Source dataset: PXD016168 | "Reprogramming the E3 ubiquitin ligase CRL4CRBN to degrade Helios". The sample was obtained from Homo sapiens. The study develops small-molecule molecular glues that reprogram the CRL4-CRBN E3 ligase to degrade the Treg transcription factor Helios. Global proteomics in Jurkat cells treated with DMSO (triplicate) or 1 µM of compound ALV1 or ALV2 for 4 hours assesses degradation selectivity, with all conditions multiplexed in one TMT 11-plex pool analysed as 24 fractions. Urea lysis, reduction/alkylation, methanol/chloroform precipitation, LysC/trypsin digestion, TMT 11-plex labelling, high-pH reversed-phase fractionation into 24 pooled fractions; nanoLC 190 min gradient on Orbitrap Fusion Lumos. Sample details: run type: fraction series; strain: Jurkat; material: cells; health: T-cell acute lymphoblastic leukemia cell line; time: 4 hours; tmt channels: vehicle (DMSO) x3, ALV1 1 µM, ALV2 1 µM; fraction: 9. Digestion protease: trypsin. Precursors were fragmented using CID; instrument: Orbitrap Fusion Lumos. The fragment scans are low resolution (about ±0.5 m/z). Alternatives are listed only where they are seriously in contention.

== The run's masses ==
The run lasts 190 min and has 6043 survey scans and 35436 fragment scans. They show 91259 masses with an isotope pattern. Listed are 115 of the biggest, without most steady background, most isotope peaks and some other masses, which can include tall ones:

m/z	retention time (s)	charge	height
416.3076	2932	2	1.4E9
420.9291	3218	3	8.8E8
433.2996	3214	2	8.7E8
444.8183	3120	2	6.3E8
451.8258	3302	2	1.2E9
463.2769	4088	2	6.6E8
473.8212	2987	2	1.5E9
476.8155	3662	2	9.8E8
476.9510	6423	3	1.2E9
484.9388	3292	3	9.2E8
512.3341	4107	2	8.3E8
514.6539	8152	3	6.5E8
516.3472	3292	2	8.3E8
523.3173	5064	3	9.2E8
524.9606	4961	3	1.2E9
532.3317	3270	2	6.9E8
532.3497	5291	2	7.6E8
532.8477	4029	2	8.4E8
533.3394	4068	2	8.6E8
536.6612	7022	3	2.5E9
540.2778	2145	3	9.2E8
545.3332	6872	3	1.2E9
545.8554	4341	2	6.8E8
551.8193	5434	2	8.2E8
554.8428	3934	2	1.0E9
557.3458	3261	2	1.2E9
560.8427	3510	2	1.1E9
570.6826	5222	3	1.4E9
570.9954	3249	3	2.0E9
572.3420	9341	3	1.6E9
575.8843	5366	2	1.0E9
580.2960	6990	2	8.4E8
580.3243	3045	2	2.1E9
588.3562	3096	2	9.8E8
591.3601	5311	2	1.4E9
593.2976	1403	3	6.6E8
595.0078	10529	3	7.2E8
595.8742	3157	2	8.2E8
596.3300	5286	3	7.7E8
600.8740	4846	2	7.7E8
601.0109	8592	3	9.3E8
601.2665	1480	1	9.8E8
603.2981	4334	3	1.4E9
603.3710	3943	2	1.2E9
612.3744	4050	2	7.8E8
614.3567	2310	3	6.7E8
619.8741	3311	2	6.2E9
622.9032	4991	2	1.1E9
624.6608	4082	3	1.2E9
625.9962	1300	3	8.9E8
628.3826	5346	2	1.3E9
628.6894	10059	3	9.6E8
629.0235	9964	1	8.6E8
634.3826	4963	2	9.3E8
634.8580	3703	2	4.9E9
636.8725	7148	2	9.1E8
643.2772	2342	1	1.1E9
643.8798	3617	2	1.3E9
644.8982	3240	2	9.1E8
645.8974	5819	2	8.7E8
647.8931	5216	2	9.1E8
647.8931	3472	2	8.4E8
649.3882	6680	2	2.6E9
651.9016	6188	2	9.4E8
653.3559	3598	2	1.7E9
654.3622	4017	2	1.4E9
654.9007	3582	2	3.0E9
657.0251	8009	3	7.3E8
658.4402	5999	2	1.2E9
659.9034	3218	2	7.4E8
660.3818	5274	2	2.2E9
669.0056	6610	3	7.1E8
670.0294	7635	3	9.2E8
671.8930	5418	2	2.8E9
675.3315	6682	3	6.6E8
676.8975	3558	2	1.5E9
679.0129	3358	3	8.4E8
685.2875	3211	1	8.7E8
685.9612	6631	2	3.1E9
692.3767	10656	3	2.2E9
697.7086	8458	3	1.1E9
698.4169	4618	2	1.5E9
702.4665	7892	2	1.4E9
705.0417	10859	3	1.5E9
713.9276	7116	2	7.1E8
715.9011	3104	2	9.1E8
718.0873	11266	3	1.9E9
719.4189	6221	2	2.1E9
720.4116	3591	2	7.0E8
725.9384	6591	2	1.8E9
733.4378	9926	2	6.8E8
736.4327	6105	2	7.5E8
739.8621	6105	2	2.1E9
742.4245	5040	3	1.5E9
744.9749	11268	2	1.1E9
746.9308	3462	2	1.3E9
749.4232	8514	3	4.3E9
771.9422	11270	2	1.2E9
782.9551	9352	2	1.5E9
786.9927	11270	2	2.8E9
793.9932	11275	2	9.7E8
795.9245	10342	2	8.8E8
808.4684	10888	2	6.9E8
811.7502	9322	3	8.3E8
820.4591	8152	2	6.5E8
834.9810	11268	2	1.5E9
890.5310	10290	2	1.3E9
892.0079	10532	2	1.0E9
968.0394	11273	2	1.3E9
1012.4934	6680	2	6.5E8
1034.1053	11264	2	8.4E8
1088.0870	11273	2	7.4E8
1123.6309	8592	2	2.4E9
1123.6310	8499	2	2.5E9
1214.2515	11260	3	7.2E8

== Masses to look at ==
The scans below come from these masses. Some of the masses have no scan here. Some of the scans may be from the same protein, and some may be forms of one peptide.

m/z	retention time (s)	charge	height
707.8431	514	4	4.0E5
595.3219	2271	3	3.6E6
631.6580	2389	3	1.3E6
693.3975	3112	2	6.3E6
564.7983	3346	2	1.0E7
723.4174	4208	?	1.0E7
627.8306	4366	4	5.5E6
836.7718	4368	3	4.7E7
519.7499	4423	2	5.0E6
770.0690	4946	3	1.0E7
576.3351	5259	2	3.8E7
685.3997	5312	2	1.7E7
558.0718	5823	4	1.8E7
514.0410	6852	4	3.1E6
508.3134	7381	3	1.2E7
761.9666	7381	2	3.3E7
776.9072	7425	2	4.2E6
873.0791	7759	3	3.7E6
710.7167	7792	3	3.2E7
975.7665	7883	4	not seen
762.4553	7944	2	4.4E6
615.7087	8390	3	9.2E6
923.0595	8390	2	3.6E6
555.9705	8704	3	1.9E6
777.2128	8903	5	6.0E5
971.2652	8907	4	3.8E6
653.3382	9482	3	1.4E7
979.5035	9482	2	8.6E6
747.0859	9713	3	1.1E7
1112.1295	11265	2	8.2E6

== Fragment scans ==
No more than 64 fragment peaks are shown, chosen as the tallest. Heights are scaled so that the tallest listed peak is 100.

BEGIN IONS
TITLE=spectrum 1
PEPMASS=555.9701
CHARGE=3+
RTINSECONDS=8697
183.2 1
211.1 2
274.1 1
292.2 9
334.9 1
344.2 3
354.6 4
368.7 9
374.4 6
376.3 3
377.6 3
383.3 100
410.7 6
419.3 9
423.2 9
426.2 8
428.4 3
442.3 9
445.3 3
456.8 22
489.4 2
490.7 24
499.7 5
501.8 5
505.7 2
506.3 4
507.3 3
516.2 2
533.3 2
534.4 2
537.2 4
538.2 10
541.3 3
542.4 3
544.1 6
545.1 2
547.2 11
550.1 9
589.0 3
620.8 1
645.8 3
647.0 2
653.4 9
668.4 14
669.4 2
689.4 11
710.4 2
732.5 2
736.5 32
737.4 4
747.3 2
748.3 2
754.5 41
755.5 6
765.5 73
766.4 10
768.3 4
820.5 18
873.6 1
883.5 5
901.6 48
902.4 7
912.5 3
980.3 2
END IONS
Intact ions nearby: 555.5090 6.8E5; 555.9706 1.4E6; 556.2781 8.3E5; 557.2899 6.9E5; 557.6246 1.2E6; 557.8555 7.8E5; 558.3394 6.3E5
Matched peaks: 426.2 (y3); 668.4 (y5); 765.5 (y6); 383.3 (y6++); 912.5 (y7); 456.8 (y7++); 506.3 (b2); 653.4 (b3); 754.5 (b4); 901.6 (b5); 499.7 (b6++); 537.2 (y4-H2O); 538.2 (y4-NH3); 736.5 (b4-H2O); 883.5 (b5-H2O); 490.7 (b6-H2O++); 442.3 (b5-H2O++ or y10+++); 550.1 (precursor-H2O+++); 669.4 (y5 isotope); 755.5 (b4 isotope); 766.4 (y6 isotope); 902.4 (b5 isotope)
Candidate peptides:
- [TMT6plex]-IYFTFPLENHR (99%)

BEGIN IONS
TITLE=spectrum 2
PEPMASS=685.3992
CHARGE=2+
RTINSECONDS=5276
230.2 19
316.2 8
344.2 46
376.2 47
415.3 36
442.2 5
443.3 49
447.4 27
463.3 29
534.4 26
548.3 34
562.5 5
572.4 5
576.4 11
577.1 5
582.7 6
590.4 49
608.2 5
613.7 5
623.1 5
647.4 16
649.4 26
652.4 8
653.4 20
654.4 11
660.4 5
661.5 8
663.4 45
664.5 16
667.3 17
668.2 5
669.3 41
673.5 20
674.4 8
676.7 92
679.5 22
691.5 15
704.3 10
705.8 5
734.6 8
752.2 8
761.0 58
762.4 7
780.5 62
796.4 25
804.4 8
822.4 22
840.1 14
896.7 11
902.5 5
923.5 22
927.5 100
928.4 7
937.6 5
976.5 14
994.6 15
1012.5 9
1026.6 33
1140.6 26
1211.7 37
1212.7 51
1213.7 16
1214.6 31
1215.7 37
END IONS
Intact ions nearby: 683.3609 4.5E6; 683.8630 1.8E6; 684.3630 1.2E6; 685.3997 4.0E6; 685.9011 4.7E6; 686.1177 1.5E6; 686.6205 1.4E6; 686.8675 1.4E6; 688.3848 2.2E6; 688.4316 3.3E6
Matched peaks: 376.2 (y1); 447.4 (y2); 548.3 (y3); 679.5 (y4); 780.5 (y5); 927.5 (y6); 1026.6 (y7); 344.2 (b1); 443.3 (b2); 590.4 (b3); 691.5 (b4); 822.4 (b5); 923.5 (b6); 994.6 (b7); 762.4 (y5-H2O); 572.4 (b3-H2O); 673.5 (b4-H2O); 804.4 (b5-H2O); 976.5 (b7-H2O); 316.2 (a1); 415.3 (a2); 562.5 (a3); 676.7 (precursor-H2O++); 928.4 (y6 isotope)
Candidate peptides:
- [TMT6plex]-NVFTMTAK[TMT6plex] (99%)

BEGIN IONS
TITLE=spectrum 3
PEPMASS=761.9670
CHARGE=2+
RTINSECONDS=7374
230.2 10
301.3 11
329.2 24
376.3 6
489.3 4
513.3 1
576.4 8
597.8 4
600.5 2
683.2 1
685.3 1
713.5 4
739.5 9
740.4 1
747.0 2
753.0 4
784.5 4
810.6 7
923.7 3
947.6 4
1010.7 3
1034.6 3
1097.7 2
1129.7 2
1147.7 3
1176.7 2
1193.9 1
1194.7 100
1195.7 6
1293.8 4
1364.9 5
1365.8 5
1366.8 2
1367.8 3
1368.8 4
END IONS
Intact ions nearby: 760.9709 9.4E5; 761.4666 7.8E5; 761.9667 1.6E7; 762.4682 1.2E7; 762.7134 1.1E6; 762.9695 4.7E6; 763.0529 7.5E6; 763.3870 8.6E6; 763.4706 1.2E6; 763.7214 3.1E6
Matched peaks: 376.3 (y1); 489.3 (y2); 576.4 (y3); 739.5 (y4); 810.6 (y5); 923.7 (y6); 1010.7 (y7); 1097.7 (y8); 1194.7 (y9); 597.8 (y9++); 329.2 (b1); 513.3 (b3); 600.5 (b4); 713.5 (b5); 784.5 (b6); 947.6 (b7); 1034.6 (b8); 1147.7 (b9); 1176.7 (y9-H2O); 1129.7 (b9-H2O); 301.3 (a1); 753.0 (precursor-H2O++); 740.4 (y4 isotope); 1195.7 (y9 isotope)
Candidate peptides:
- [TMT6plex]-VPSSLAYSLK[TMT6plex] (99%)

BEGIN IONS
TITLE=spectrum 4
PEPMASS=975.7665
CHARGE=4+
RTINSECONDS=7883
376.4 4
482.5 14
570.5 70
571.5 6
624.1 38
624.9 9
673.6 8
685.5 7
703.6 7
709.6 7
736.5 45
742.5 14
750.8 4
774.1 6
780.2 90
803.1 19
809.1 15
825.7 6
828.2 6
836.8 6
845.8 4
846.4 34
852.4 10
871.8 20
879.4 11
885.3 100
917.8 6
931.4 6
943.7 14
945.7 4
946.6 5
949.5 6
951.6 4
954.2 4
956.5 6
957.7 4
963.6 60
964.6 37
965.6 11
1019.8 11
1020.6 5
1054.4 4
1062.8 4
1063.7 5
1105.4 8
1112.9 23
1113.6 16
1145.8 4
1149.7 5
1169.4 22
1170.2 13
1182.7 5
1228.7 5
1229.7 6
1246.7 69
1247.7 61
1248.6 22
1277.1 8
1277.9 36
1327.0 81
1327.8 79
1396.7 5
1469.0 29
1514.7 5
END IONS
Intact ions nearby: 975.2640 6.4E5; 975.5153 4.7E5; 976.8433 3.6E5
Matched peaks: 376.4 (y1); 963.6 (y7); 482.5 (y7++); 1062.8 (y8); 1149.7 (y9); 1246.7 (y10); 624.1 (y10++); 673.6 (y11++); 685.5 (b5); 828.2 (b12++); 871.8 (b13++); 1019.8 (b16++); 1112.9 (b18++); 1169.4 (b19++); 1277.1 (b21++); 1327.0 (b22++); 945.7 (y7-H2O); 1228.7 (y10-H2O); 1229.7 (y10-NH3); 1113.6 (y20-H2O++); 570.5 (b4 or b7++); 964.6 (y7 isotope); 1247.7 (y10 isotope)
Candidate peptides:
- [TMT6plex]-VSGPDPK[TMT6plex]PGSNC[Carbamidomethyl]SPAQSVLSEVPSVPTNGM[Oxidation]AK[TMT6plex] with an M+2 precursor (70%)
- [TMT6plex]-VSGPDPK[TMT6plex]PGSN[Deamidated]C[Carbamidomethyl]SPAQSVLSEVPSVPTNGM[Oxidation]AK[TMT6plex] with an M+1 precursor (15%)
- something unlisted (15%)
A deamidated peptide is hard to tell from a heavier isotope of the unmodified one.

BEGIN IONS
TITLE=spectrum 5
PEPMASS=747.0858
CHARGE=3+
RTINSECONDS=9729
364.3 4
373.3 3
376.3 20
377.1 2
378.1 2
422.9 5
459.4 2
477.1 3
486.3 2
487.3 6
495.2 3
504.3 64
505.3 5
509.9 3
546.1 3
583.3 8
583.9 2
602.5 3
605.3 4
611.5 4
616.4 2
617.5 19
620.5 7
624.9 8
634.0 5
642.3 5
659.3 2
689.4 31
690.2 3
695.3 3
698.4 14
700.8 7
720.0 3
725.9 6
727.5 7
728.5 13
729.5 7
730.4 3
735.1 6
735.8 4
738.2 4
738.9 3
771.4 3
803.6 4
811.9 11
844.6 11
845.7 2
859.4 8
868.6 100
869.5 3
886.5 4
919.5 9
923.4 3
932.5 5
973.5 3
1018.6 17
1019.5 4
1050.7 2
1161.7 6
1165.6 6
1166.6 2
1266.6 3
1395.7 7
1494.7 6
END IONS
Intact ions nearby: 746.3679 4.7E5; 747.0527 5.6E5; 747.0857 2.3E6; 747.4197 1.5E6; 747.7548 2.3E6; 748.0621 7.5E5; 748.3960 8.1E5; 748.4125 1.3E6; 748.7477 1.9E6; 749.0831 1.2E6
Matched peaks: 376.3 (y1); 504.3 (y2); 617.5 (y3); 373.3 (y4++); 844.6 (y5); 973.5 (y6); 611.5 (y8++); 620.5 (b3); 919.5 (b6); 1018.6 (b7); 509.9 (b7++); 1165.6 (b8); 583.3 (b8++); 1266.6 (b9); 634.0 (b9++); 1395.7 (b10); 698.4 (b10++); 1494.7 (b11); 811.9 (b12++); 868.6 (b13++); 932.5 (b14++); 486.3 (y2-H2O); 727.5 (y4-H2O); 728.5 (y4-NH3); 624.9 (b9-H2O++); 689.4 (b10-H2O++); 738.9 (b11-H2O++); 859.4 (b13-H2O++); 505.3 (y2 isotope); 729.5 (y4-NH3 isotope); 845.7 (y5 isotope); 1019.5 (b7 isotope); 1166.6 (b8 isotope)
Candidate peptides:
- [TMT6plex]-NLYEGLVM[Oxidation]TEVQIQK[TMT6plex] (99%)

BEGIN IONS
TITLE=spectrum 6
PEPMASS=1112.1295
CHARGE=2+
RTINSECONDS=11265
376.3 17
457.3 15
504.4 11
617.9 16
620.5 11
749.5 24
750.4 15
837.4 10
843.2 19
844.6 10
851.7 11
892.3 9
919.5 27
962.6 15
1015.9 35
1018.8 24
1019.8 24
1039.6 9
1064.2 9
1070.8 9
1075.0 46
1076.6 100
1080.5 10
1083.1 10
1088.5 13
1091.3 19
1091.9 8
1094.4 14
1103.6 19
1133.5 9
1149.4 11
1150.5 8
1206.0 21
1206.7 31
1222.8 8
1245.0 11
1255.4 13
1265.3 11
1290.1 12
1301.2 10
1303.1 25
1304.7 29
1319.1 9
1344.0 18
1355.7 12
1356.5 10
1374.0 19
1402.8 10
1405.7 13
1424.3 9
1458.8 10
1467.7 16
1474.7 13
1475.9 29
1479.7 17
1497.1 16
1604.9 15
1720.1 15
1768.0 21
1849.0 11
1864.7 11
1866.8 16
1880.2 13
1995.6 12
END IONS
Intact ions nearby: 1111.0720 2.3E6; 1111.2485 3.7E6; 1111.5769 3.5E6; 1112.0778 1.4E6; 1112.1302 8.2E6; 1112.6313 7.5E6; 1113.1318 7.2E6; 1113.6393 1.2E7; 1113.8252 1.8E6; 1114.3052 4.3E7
Against scan 5, this peptide measures about 15.99 Da lighter. Recurring here: scan 5's b3, b6, b7, y1, y2 and y5.
Matched peaks: 376.3 (y1); 504.4 (y2); 844.6 (y5); 1075.0 (y7); 1206.0 (y8); 1304.7 (y9); 1474.7 (y11); 1880.2 (y14); 457.3 (b2); 620.5 (b3); 749.5 (b4); 919.5 (b6); 1018.8 (b7); 1720.1 (b13); 1103.6 (precursor-H2O++); 750.4 (b4 isotope)
Candidate peptides:
- [TMT6plex]-NLYEGLVMTEVQIQK[TMT6plex] (99%)

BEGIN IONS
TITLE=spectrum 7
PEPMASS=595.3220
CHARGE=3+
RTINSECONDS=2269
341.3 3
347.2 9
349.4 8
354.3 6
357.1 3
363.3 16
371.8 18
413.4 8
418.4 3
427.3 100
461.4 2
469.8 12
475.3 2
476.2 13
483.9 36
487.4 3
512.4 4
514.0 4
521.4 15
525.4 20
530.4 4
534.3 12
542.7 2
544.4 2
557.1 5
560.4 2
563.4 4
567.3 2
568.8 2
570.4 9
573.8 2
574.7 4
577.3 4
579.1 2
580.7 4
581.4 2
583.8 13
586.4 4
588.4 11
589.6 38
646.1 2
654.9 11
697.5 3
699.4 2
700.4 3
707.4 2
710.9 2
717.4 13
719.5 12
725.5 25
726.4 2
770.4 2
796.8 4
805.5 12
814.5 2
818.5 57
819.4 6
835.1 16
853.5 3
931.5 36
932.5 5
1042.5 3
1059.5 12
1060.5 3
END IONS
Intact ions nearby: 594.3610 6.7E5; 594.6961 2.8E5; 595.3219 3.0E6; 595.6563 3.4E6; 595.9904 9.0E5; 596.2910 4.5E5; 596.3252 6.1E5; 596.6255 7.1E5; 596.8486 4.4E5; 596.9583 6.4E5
Matched peaks: 347.2 (y3); 476.2 (y4); 717.4 (y6); 818.5 (y7); 931.5 (y8); 1059.5 (y9); 530.4 (y9++); 487.4 (b3); 588.4 (b4); 725.5 (b5); 363.3 (b5++); 853.5 (b6); 427.3 (b6++); 483.9 (b7++); 534.3 (b8++); 654.9 (b10++); 719.5 (b11++); 805.5 (b13++); 699.4 (y6-H2O); 700.4 (y6-NH3); 521.4 (y9-H2O++); 570.4 (b4-H2O); 707.4 (b5-H2O); 525.4 (b8-H2O++); 560.4 (a4); 697.5 (a5); 726.4 (b5 isotope); 819.4 (y7 isotope); 932.5 (y8 isotope); 1060.5 (y9 isotope)
Candidate peptides:
- [TMT6plex]-AVSTHQITQLEGDR (99%)

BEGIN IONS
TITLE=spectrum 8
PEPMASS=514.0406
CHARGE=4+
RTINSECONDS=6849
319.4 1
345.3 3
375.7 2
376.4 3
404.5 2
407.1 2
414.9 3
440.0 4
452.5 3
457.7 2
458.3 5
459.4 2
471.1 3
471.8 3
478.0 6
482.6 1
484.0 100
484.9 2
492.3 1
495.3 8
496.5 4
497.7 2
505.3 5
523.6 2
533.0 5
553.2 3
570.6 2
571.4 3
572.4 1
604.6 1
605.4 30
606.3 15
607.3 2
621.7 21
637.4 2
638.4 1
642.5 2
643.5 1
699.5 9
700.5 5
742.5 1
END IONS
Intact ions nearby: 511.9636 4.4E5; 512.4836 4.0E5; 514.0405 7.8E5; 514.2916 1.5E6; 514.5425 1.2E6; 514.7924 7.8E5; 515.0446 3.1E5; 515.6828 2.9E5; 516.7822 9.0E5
Matched peaks: 345.3 (y3); 458.3 (y4); 571.4 (y5); 699.5 (y7); 484.0 (y13+++); 605.4 (b3); 495.3 (b6++ or b11+++); 621.7 (b8++ or b15-NH3+++); 459.4 (y4 isotope); 572.4 (y5 isotope); 606.3 (b3 isotope)
Candidate peptides:
- [TMT6plex]-YPDIRDDHIGALLAVR (99%)

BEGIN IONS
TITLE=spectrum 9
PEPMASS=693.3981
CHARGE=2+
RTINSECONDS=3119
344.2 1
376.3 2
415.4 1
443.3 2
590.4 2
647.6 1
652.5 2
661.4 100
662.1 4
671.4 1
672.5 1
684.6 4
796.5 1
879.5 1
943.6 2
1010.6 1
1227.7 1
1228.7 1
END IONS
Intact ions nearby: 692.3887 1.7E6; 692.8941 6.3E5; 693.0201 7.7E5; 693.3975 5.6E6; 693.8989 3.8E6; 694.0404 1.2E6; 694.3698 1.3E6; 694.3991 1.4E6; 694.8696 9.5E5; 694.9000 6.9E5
Compared with scan 2, this peptide measures about 16.00 Da heavier. Recurring here: scan 2's b1, b2 and y1. Moved by the same mass: that scan's b7 to 1010.6, y6 to 943.6.
Matched peaks: 376.3 (y1); 943.6 (y6); 344.2 (b1); 443.3 (b2); 1010.6 (b7); 684.6 (precursor-H2O++)
Candidate peptides:
- [TMT6plex]-NVFTM[Oxidation]TAK[TMT6plex] (90%)

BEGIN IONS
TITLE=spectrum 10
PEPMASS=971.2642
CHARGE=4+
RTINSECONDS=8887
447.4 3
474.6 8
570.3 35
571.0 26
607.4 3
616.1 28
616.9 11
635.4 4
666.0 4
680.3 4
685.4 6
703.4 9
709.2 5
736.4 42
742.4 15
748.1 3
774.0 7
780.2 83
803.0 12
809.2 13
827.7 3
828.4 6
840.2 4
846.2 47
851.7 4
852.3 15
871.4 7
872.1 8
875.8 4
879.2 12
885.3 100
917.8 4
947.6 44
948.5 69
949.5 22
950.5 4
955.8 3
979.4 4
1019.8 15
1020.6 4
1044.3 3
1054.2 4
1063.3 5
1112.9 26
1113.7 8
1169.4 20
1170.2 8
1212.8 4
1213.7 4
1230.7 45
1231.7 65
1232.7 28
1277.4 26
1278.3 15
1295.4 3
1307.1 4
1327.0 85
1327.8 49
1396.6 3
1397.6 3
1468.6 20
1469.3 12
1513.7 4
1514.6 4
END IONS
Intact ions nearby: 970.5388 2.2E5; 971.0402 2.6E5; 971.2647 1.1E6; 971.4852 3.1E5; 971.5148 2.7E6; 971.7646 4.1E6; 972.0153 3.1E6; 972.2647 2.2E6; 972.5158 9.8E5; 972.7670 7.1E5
Matched peaks: 447.4 (y2); 635.4 (y4); 947.6 (y7); 474.6 (y7++); 1230.7 (y10); 616.1 (y10++); 1295.4 (y23++); 570.3 (b4); 685.4 (b5); 748.1 (b11++); 871.4 (b13++); 1019.8 (b16++); 1063.3 (b17++); 1112.9 (b18++); 1169.4 (b19++); 1277.4 (b21++); 1327.0 (b22++); 1468.6 (b25++); 1213.7 (y10-NH3); 1054.2 (b17-H2O++)
Candidate peptides:
- [TMT6plex]-VSGPDPK[TMT6plex]PGSNC[Carbamidomethyl]SPAQSVLSEVPSVPTNGMAK[TMT6plex] (99%)

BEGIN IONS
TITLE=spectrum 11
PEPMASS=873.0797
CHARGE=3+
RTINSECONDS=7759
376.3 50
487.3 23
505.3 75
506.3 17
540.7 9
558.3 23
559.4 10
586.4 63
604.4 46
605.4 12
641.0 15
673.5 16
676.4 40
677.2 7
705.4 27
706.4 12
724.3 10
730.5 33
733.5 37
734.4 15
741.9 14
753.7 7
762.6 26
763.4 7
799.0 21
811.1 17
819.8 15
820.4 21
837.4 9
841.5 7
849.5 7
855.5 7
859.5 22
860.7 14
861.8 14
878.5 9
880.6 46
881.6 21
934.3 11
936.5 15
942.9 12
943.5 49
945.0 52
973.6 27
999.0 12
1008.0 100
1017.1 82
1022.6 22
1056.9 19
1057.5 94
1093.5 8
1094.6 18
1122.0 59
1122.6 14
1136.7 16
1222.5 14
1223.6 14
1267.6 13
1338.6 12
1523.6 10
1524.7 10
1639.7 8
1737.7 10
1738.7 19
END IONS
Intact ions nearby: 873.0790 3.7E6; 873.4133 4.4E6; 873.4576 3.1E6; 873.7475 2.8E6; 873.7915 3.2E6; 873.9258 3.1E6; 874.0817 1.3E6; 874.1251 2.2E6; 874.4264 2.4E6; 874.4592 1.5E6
Matched peaks: 376.3 (y1); 505.3 (y2); 604.4 (y3); 733.5 (y4); 880.6 (y5); 1094.6 (y7); 1223.6 (y8); 641.0 (y9++); 1524.7 (y11); 487.3 (b3); 558.3 (b4); 705.4 (b5); 1093.5 (b9); 1222.5 (b10); 1523.6 (b13); 762.6 (b13++); 819.8 (b14++); 1737.7 (b15); 942.9 (b16++); 1122.0 (b19++); 586.4 (y3-H2O); 859.5 (b7-H2O); 849.5 (a7); 506.3 (y2 isotope); 559.4 (b4 isotope); 605.4 (y3 isotope); 706.4 (b5 isotope); 860.7 (b7-H2O isotope); 881.6 (y5 isotope)
Candidate peptides:
- [TMT6plex]-GAEAFGDSEEDGEDVFEVEK[TMT6plex] (99%)

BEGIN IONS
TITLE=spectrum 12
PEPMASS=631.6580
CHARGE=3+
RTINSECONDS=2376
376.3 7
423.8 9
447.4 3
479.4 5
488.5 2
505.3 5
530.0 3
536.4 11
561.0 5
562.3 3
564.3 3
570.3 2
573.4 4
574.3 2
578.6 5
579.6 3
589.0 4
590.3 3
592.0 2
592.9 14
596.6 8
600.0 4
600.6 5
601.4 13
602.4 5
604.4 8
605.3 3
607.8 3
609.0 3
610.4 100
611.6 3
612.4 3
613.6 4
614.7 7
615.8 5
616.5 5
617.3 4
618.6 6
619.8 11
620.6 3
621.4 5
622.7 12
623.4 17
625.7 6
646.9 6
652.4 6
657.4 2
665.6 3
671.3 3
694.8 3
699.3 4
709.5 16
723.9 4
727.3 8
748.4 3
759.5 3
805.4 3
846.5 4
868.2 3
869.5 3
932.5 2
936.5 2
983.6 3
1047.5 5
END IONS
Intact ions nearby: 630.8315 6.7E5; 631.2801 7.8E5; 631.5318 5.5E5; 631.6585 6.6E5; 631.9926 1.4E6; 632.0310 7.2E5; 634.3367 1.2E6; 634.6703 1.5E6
Matched peaks: 376.3 (y1); 505.3 (y2); 652.4 (y3); 709.5 (y4); 846.5 (y5); 423.8 (y5++); 646.9 (y9++); 601.4 (b4); 748.4 (b5); 805.4 (b6); 1047.5 (b8); 592.9 (b9++); 602.4 (b4 isotope)
Candidate peptides:
- [TMT6plex]-AGQDM[Oxidation]GLEHGFEK[TMT6plex] (99%)

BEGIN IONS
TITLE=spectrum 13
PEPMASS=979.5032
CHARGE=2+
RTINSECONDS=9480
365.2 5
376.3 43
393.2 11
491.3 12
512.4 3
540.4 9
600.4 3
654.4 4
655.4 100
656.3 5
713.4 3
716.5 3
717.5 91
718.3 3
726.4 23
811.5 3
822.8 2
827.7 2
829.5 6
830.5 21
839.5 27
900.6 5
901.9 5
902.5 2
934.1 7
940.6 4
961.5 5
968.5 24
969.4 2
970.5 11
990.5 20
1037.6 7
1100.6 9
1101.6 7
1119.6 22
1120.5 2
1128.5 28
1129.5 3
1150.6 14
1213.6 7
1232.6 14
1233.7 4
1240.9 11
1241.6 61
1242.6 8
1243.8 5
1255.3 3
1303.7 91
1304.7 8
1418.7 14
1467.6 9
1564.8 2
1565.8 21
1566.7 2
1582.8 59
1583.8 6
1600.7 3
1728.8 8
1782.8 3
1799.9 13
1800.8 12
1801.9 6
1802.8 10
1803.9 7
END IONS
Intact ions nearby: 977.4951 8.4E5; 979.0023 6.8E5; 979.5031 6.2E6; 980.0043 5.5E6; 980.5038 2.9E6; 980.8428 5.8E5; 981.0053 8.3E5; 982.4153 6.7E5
Matched peaks: 376.3 (y1); 491.3 (y2); 717.5 (y4); 830.5 (y5); 990.5 (y6); 1119.6 (y7); 1232.6 (y8); 1303.7 (y9); 1418.7 (y10); 1565.8 (y11); 393.2 (b1); 540.4 (b2); 655.4 (b3); 726.4 (b4); 839.5 (b5); 968.5 (b6); 1128.5 (b7); 1241.6 (b8); 1467.6 (b10); 1582.8 (b11); 1564.8 (b11-H2O); 365.2 (a1); 512.4 (a2); 811.5 (a5); 940.6 (a6); 1100.6 (a7); 1213.6 (a8); 970.5 (precursor-H2O++); 656.3 (b3 isotope); 718.3 (y4 isotope); 969.4 (b6 isotope); 1120.5 (y7 isotope); 1129.5 (b7 isotope); 1233.7 (y8 isotope); 1242.6 (b8 isotope); 1304.7 (y9 isotope); 1566.7 (y11 isotope); 1583.8 (b11 isotope)
Candidate peptides:
- [TMT6plex]-YFDALEC[Carbamidomethyl]LPEDK[TMT6plex] (99%)

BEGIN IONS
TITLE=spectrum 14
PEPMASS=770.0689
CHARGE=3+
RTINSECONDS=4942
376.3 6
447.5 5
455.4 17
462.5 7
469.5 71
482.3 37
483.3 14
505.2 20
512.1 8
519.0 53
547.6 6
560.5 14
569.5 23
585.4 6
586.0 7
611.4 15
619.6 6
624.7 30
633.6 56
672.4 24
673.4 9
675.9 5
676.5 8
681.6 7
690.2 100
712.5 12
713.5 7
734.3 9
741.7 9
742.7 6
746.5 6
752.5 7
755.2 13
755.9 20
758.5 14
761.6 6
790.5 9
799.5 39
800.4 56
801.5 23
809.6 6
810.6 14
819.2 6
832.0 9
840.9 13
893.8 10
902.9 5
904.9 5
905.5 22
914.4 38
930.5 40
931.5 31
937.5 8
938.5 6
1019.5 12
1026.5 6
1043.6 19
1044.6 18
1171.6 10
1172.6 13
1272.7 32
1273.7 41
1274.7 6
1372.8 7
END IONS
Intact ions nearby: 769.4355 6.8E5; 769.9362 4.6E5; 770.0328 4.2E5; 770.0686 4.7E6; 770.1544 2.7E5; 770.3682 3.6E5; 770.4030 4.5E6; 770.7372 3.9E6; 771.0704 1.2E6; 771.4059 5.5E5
Matched peaks: 482.3 (y4); 611.4 (y5); 712.5 (y6); 799.5 (y7); 930.5 (y8); 1043.6 (y9); 1171.6 (y10); 1272.7 (y11); 819.2 (y14++); 672.4 (b4); 800.4 (b5); 937.5 (b6); 469.5 (b6++); 519.0 (b7++); 569.5 (b8++); 633.6 (b9++); 690.2 (b10++); 914.4 (b14++); 755.2 (y13++ or b11++); 1019.5 (b16++ or b7-NH3); 483.3 (y4 isotope); 673.4 (b4 isotope); 713.5 (y6 isotope); 801.5 (b5 isotope); 938.5 (b6 isotope)
Candidate peptides:
- [TMT6plex]-QNAEQHVTQLMSTEPLPR (99%)

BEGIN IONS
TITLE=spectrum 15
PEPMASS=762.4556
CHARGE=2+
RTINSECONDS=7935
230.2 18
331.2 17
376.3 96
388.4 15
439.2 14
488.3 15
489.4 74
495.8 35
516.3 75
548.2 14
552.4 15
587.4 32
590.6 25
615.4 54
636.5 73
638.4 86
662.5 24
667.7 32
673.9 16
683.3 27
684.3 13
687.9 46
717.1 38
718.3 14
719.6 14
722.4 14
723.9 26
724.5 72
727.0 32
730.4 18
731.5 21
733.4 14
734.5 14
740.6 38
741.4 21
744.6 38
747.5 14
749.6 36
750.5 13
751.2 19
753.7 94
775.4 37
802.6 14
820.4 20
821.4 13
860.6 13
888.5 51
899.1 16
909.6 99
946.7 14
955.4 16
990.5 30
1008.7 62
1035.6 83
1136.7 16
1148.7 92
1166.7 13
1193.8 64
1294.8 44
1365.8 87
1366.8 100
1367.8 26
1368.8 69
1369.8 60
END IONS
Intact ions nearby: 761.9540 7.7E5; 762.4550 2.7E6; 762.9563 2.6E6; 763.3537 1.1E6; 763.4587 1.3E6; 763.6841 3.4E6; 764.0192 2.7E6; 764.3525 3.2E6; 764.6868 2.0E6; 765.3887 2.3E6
Matched peaks: 376.3 (y1); 489.4 (y2); 636.5 (y3); 749.6 (y4); 909.6 (y5); 1008.7 (y6); 1136.7 (y7); 1193.8 (y8); 331.2 (b1); 388.4 (b2); 516.3 (b3); 615.4 (b4); 775.4 (b5); 888.5 (b6); 1035.6 (b7); 1148.7 (b8); 731.5 (y4-H2O); 488.3 (a3); 753.7 (precursor-H2O++); 750.5 (y4 isotope)
Candidate peptides:
- [TMT6plex]-TGQVC[Carbamidomethyl]LFLK[TMT6plex] (99%)

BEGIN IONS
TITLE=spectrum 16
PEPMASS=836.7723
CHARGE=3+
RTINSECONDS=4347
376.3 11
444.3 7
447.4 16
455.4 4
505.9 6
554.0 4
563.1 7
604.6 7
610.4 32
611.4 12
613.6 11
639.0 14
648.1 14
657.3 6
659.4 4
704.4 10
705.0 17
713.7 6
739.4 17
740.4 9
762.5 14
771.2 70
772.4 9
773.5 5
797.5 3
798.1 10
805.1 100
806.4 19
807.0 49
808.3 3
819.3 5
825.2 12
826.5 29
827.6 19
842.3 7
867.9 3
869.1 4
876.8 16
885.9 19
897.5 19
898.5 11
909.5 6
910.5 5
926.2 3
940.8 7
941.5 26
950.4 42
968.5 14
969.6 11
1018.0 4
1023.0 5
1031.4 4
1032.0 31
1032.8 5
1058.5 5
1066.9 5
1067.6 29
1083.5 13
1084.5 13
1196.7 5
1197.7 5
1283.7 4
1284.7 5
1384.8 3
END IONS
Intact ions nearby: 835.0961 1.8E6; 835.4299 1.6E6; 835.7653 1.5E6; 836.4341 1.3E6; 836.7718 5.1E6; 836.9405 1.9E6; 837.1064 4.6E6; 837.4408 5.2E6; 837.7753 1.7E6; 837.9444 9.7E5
Matched peaks: 376.3 (y1); 447.4 (y2); 610.4 (y3); 739.4 (y4); 826.5 (y5); 897.5 (y6); 968.5 (y7); 1083.5 (y8); 1196.7 (y9); 1283.7 (y10); 1384.8 (y11); 869.1 (y14++); 444.3 (b2); 659.4 (b4); 909.5 (b6); 455.4 (b6++); 505.9 (b7++); 613.6 (b9++); 771.2 (b12++); 806.4 (b13++); 885.9 (b15++); 950.4 (b16++); 704.4 (b11-H2O++); 797.5 (b13-H2O++); 611.4 (y3 isotope); 740.4 (y4 isotope); 827.6 (y5 isotope); 898.5 (y6 isotope); 969.6 (y7 isotope)
Candidate peptides:
- [TMT6plex]-VDQSLHTNTSLDAASEYAK[TMT6plex] (99%)

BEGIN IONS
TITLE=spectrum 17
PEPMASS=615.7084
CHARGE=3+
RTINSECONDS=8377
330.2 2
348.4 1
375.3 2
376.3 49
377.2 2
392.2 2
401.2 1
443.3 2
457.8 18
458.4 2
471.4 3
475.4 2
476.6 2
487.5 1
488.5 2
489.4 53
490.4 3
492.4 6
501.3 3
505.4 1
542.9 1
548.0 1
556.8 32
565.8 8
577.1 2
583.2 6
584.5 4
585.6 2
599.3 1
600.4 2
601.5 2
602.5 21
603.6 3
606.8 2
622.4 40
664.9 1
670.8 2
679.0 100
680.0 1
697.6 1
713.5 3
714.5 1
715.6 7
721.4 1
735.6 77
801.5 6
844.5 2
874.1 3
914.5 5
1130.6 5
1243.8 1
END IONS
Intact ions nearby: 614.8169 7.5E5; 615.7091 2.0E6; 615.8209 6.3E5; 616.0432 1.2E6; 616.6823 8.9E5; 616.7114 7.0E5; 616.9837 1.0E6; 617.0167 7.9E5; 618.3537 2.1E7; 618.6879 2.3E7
Matched peaks: 376.3 (y1); 489.4 (y2); 602.5 (y3); 715.6 (y4); 475.4 (b3); 801.5 (b6); 914.5 (b7); 457.8 (b7++); 501.3 (b8++); 1130.6 (b9); 565.8 (b9++); 622.4 (b10++); 679.0 (b11++); 735.6 (b12++); 471.4 (y2-H2O); 584.5 (y3-H2O); 492.4 (b8-H2O++); 556.8 (b9-H2O++); 377.2 (y1 isotope); 490.4 (y2 isotope); 585.6 (y3-H2O isotope); 603.6 (y3 isotope)
Candidate peptides:
- [TMT6plex]-GSTPTQISEIIIK[TMT6plex] (99%)

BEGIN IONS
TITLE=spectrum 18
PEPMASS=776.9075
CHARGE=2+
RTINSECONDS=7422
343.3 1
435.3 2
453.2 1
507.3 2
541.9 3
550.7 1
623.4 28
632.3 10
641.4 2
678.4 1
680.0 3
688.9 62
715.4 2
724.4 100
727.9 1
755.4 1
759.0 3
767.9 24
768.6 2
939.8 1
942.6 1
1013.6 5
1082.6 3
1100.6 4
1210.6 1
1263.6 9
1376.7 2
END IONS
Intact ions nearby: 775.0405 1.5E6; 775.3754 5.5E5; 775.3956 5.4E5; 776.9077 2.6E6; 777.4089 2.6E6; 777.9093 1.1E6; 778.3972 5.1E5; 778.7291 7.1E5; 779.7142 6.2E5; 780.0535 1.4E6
Matched peaks: 453.2 (y4); 343.3 (b1); 641.4 (b4); 942.6 (b7); 1013.6 (b8); 1100.6 (b9); 1263.6 (b10); 1376.7 (b11); 623.4 (b4-H2O); 1082.6 (b9-H2O); 767.9 (precursor-H2O++)
Candidate peptides:
- [TMT6plex]-ILGQEGDASYLAS (99%)

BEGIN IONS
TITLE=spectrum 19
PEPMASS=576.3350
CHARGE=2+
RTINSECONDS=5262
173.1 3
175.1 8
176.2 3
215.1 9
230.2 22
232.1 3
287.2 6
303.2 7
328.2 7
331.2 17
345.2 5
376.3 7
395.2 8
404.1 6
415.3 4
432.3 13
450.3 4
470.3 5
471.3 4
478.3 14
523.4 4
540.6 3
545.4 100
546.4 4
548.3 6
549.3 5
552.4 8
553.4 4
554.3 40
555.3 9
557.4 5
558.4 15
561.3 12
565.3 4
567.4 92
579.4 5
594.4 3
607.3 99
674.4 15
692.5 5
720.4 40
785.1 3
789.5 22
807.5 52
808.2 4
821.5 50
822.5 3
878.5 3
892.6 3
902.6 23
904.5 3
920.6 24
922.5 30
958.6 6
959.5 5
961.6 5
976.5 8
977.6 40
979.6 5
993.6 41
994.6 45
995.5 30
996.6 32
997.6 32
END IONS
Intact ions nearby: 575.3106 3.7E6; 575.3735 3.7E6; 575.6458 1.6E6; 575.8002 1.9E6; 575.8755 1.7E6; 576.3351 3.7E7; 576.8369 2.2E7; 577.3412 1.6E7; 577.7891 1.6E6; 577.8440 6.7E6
Matched peaks: 175.1 (y1); 232.1 (y2); 345.2 (y3); 432.3 (y4); 545.4 (y5); 674.4 (y6); 821.5 (y7); 331.2 (b1); 478.3 (b2); 607.3 (b3); 720.4 (b4); 807.5 (b5); 920.6 (b6); 977.6 (b7); 215.1 (y2-NH3); 328.2 (y3-NH3); 415.3 (y4-NH3); 789.5 (b5-H2O); 902.6 (b6-H2O); 303.2 (a1); 450.3 (a2); 579.4 (a3); 692.5 (a4); 892.6 (a6); 567.4 (precursor-H2O++); 546.4 (y5 isotope); 822.5 (y7 isotope)
Candidate peptides:
- [TMT6plex]-TFEISIGR (99%)

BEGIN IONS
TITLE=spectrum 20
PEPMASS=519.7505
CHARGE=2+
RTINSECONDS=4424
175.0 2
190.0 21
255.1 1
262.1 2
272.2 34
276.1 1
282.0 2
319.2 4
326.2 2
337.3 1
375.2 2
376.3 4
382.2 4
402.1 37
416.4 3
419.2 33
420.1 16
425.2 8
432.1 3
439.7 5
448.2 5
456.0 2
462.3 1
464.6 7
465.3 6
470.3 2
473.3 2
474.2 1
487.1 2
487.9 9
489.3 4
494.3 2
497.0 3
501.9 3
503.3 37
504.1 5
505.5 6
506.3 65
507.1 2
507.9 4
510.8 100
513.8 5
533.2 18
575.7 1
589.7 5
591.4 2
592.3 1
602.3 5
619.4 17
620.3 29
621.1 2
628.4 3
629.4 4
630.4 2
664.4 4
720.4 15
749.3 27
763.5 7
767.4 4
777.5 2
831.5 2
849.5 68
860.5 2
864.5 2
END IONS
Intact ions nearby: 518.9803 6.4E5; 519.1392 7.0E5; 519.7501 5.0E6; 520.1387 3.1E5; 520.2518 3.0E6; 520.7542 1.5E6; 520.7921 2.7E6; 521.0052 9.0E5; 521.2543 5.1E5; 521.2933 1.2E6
Matched peaks: 272.2 (y2); 419.2 (y3); 506.3 (y4); 619.4 (y5); 720.4 (y6); 849.5 (y7); 425.2 (y7++); 190.0 (b1); 319.2 (b2); 420.1 (b3); 533.2 (b4); 620.3 (b5); 767.4 (b6); 864.5 (b7); 489.3 (y4-NH3); 402.1 (b3-H2O); 749.3 (b6-H2O); 510.8 (precursor-H2O++); 621.1 (b5 isotope)
Candidate peptides:
- [Acetyl]-M[Oxidation]ETLSFPR (99%)

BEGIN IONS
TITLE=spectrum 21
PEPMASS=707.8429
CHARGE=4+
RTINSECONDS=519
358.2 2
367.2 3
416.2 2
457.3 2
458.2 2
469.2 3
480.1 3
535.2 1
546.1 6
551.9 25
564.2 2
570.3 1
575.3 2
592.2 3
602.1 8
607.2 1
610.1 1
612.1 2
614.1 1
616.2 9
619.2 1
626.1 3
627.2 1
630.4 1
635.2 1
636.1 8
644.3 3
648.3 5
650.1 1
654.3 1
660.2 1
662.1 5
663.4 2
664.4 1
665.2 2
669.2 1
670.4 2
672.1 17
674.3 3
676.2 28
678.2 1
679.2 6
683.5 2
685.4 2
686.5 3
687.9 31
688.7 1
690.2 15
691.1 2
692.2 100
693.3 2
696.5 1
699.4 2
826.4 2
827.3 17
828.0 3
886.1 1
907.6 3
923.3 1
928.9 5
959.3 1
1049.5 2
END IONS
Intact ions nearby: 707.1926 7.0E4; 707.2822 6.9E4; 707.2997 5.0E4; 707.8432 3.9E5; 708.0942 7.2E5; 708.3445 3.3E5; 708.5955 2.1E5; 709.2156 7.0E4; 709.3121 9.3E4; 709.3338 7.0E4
Matched peaks: nothing assigned
Candidate peptides: none found

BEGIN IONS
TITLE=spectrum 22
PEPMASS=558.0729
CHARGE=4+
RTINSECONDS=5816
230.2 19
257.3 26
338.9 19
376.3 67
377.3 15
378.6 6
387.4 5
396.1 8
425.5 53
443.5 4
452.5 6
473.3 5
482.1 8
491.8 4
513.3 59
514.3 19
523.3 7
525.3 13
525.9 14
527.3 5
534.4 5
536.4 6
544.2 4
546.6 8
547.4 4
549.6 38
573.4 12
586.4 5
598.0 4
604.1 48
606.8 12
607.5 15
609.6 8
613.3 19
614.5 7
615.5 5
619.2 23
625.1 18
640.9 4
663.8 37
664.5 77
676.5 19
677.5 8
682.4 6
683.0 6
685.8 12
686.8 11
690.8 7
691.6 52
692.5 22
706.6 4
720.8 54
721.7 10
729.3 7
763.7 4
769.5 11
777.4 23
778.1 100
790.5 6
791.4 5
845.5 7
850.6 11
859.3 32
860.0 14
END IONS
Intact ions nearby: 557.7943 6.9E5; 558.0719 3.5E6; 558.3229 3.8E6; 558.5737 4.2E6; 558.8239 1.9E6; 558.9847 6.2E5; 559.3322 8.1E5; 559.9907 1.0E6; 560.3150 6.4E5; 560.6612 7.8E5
Matched peaks: 376.3 (y1); 513.3 (y2); 257.3 (y2++); 676.5 (y3); 338.9 (y3++); 790.5 (y4); 690.8 (y9++); 425.5 (b3++); 525.3 (b5++); 606.8 (b6++); 663.8 (b7++); 720.8 (b8++); 777.4 (b9++); 859.3 (b10++); 706.6 (a2); 377.3 (y1 isotope); 514.3 (y2 isotope); 677.5 (y3 isotope)
Candidate peptides:
- [TMT6plex]-K[TMT6plex]FDLSYNLNYHK[TMT6plex] (99%)

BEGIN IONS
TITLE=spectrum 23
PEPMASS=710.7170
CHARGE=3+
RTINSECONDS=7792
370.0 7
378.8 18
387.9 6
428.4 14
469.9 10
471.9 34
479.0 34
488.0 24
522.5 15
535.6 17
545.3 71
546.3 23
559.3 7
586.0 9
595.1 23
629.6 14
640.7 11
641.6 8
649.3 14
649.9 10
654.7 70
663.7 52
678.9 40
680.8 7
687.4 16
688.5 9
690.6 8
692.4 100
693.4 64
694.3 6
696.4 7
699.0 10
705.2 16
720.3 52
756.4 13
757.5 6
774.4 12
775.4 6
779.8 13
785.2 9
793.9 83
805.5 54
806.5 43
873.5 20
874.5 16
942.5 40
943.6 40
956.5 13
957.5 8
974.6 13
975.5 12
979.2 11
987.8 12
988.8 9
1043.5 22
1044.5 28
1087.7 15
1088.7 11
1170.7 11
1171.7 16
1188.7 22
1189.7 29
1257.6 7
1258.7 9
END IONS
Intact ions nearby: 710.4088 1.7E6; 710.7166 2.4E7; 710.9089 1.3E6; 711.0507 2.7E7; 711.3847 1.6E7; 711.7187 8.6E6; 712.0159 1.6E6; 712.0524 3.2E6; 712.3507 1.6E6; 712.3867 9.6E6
Matched peaks: 545.3 (y4); 692.4 (y5); 805.5 (y6); 942.5 (y7); 471.9 (y7++); 1043.5 (y8); 522.5 (y8++); 1257.6 (y10); 629.6 (y10++); 678.9 (y11++); 559.3 (b4); 687.4 (b5); 774.4 (b6); 387.9 (b6++); 873.5 (b7); 974.6 (b8); 488.0 (b8++); 1087.7 (b9); 1188.7 (b10); 595.1 (b10++); 663.7 (b11++); 720.3 (b12++); 793.9 (b13++); 756.4 (b6-H2O); 956.5 (b8-H2O); 479.0 (b8-H2O++); 535.6 (b9-H2O++); 1170.7 (b10-H2O); 1171.7 (b10-NH3); 586.0 (b10-H2O++); 546.3 (y4 isotope); 688.5 (b5 isotope); 775.4 (b6 isotope); 1088.7 (b9 isotope)
Candidate peptides:
- [TMT6plex]-NGGTQSVTLTHLFPLC[Carbamidomethyl]R (99%)

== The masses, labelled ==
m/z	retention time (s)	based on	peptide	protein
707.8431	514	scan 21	unlabelled	-
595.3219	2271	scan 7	[TMT6plex]-AVSTHQITQLEGDR	STX8
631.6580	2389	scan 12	[TMT6plex]-AGQDM[Oxidation]GLEHGFEK[TMT6plex]	MPHOSPH8
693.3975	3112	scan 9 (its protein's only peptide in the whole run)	[TMT6plex]-NVFTM[Oxidation]TAK[TMT6plex]	MRPS5 (rests on one peptide)
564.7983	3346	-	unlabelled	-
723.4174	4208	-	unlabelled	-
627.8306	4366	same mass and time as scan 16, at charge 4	[TMT6plex]-VDQSLHTNTSLDAASEYAK[TMT6plex]	NLN
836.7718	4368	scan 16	[TMT6plex]-VDQSLHTNTSLDAASEYAK[TMT6plex]	NLN
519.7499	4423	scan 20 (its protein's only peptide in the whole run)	[Acetyl]-M[Oxidation]ETLSFPR	NUF2 (rests on one peptide)
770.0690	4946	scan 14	[TMT6plex]-QNAEQHVTQLMSTEPLPR	INCENP
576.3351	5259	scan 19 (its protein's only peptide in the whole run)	[TMT6plex]-TFEISIGR	POC5 (rests on one peptide)
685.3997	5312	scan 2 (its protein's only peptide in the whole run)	[TMT6plex]-NVFTMTAK[TMT6plex]	MRPS5 (rests on one peptide)
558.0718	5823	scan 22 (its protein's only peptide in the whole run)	[TMT6plex]-K[TMT6plex]FDLSYNLNYHK[TMT6plex]	MFN1 (rests on one peptide)
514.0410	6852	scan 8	[TMT6plex]-YPDIRDDHIGALLAVR	EXOC3
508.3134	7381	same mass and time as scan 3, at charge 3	[TMT6plex]-VPSSLAYSLK[TMT6plex]	INCENP
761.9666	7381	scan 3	[TMT6plex]-VPSSLAYSLK[TMT6plex]	INCENP
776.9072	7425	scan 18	[TMT6plex]-ILGQEGDASYLAS	ILF2
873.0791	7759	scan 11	[TMT6plex]-GAEAFGDSEEDGEDVFEVEK[TMT6plex]	MPHOSPH8
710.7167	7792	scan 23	[TMT6plex]-NGGTQSVTLTHLFPLC[Carbamidomethyl]R	MOV10
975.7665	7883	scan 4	[TMT6plex]-VSGPDPK[TMT6plex]PGSNC[Carbamidomethyl]SPAQSVLSEVPSVPTNGM[Oxidation]AK[TMT6plex] with an M+2 precursor (uncertain)	UBA1
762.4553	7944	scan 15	[TMT6plex]-TGQVC[Carbamidomethyl]LFLK[TMT6plex]	ACAP2 (or a close relative)
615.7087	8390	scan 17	[TMT6plex]-GSTPTQISEIIIK[TMT6plex]	MYCBP2
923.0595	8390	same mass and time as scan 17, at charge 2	[TMT6plex]-GSTPTQISEIIIK[TMT6plex]	MYCBP2
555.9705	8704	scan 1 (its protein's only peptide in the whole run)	[TMT6plex]-IYFTFPLENHR	PGAP1 (rests on one peptide)
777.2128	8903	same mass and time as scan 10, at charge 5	[TMT6plex]-VSGPDPK[TMT6plex]PGSNC[Carbamidomethyl]SPAQSVLSEVPSVPTNGMAK[TMT6plex]	UBA1
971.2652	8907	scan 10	[TMT6plex]-VSGPDPK[TMT6plex]PGSNC[Carbamidomethyl]SPAQSVLSEVPSVPTNGMAK[TMT6plex]	UBA1
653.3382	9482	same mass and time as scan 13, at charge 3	[TMT6plex]-YFDALEC[Carbamidomethyl]LPEDK[TMT6plex]	UBA1
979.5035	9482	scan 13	[TMT6plex]-YFDALEC[Carbamidomethyl]LPEDK[TMT6plex]	UBA1
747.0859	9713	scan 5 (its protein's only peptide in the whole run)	[TMT6plex]-NLYEGLVM[Oxidation]TEVQIQK[TMT6plex]	GRPEL1 (rests on one peptide)
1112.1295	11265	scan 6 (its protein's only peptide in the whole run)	[TMT6plex]-NLYEGLVMTEVQIQK[TMT6plex]	GRPEL1 (rests on one peptide)

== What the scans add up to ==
- Scans 3 and 14: 2 peptides of Inner centromere protein (INCENP, Q9NQS7). These scans cover residues 177-194 and 907-916 of its 918 residues.
- Scans 4, 10 and 13: 2 peptides of Ubiquitin-like modifier-activating enzyme 1 (UBA1, P22314). These scans cover residues 12-43 and 425-436 of its 1058 residues.
- Scans 11 and 12: 2 peptides of M-phase phosphoprotein 8 (MPHOSPH8, Q99549). These scans cover residues 44-63 and 300-312 of its 860 residues.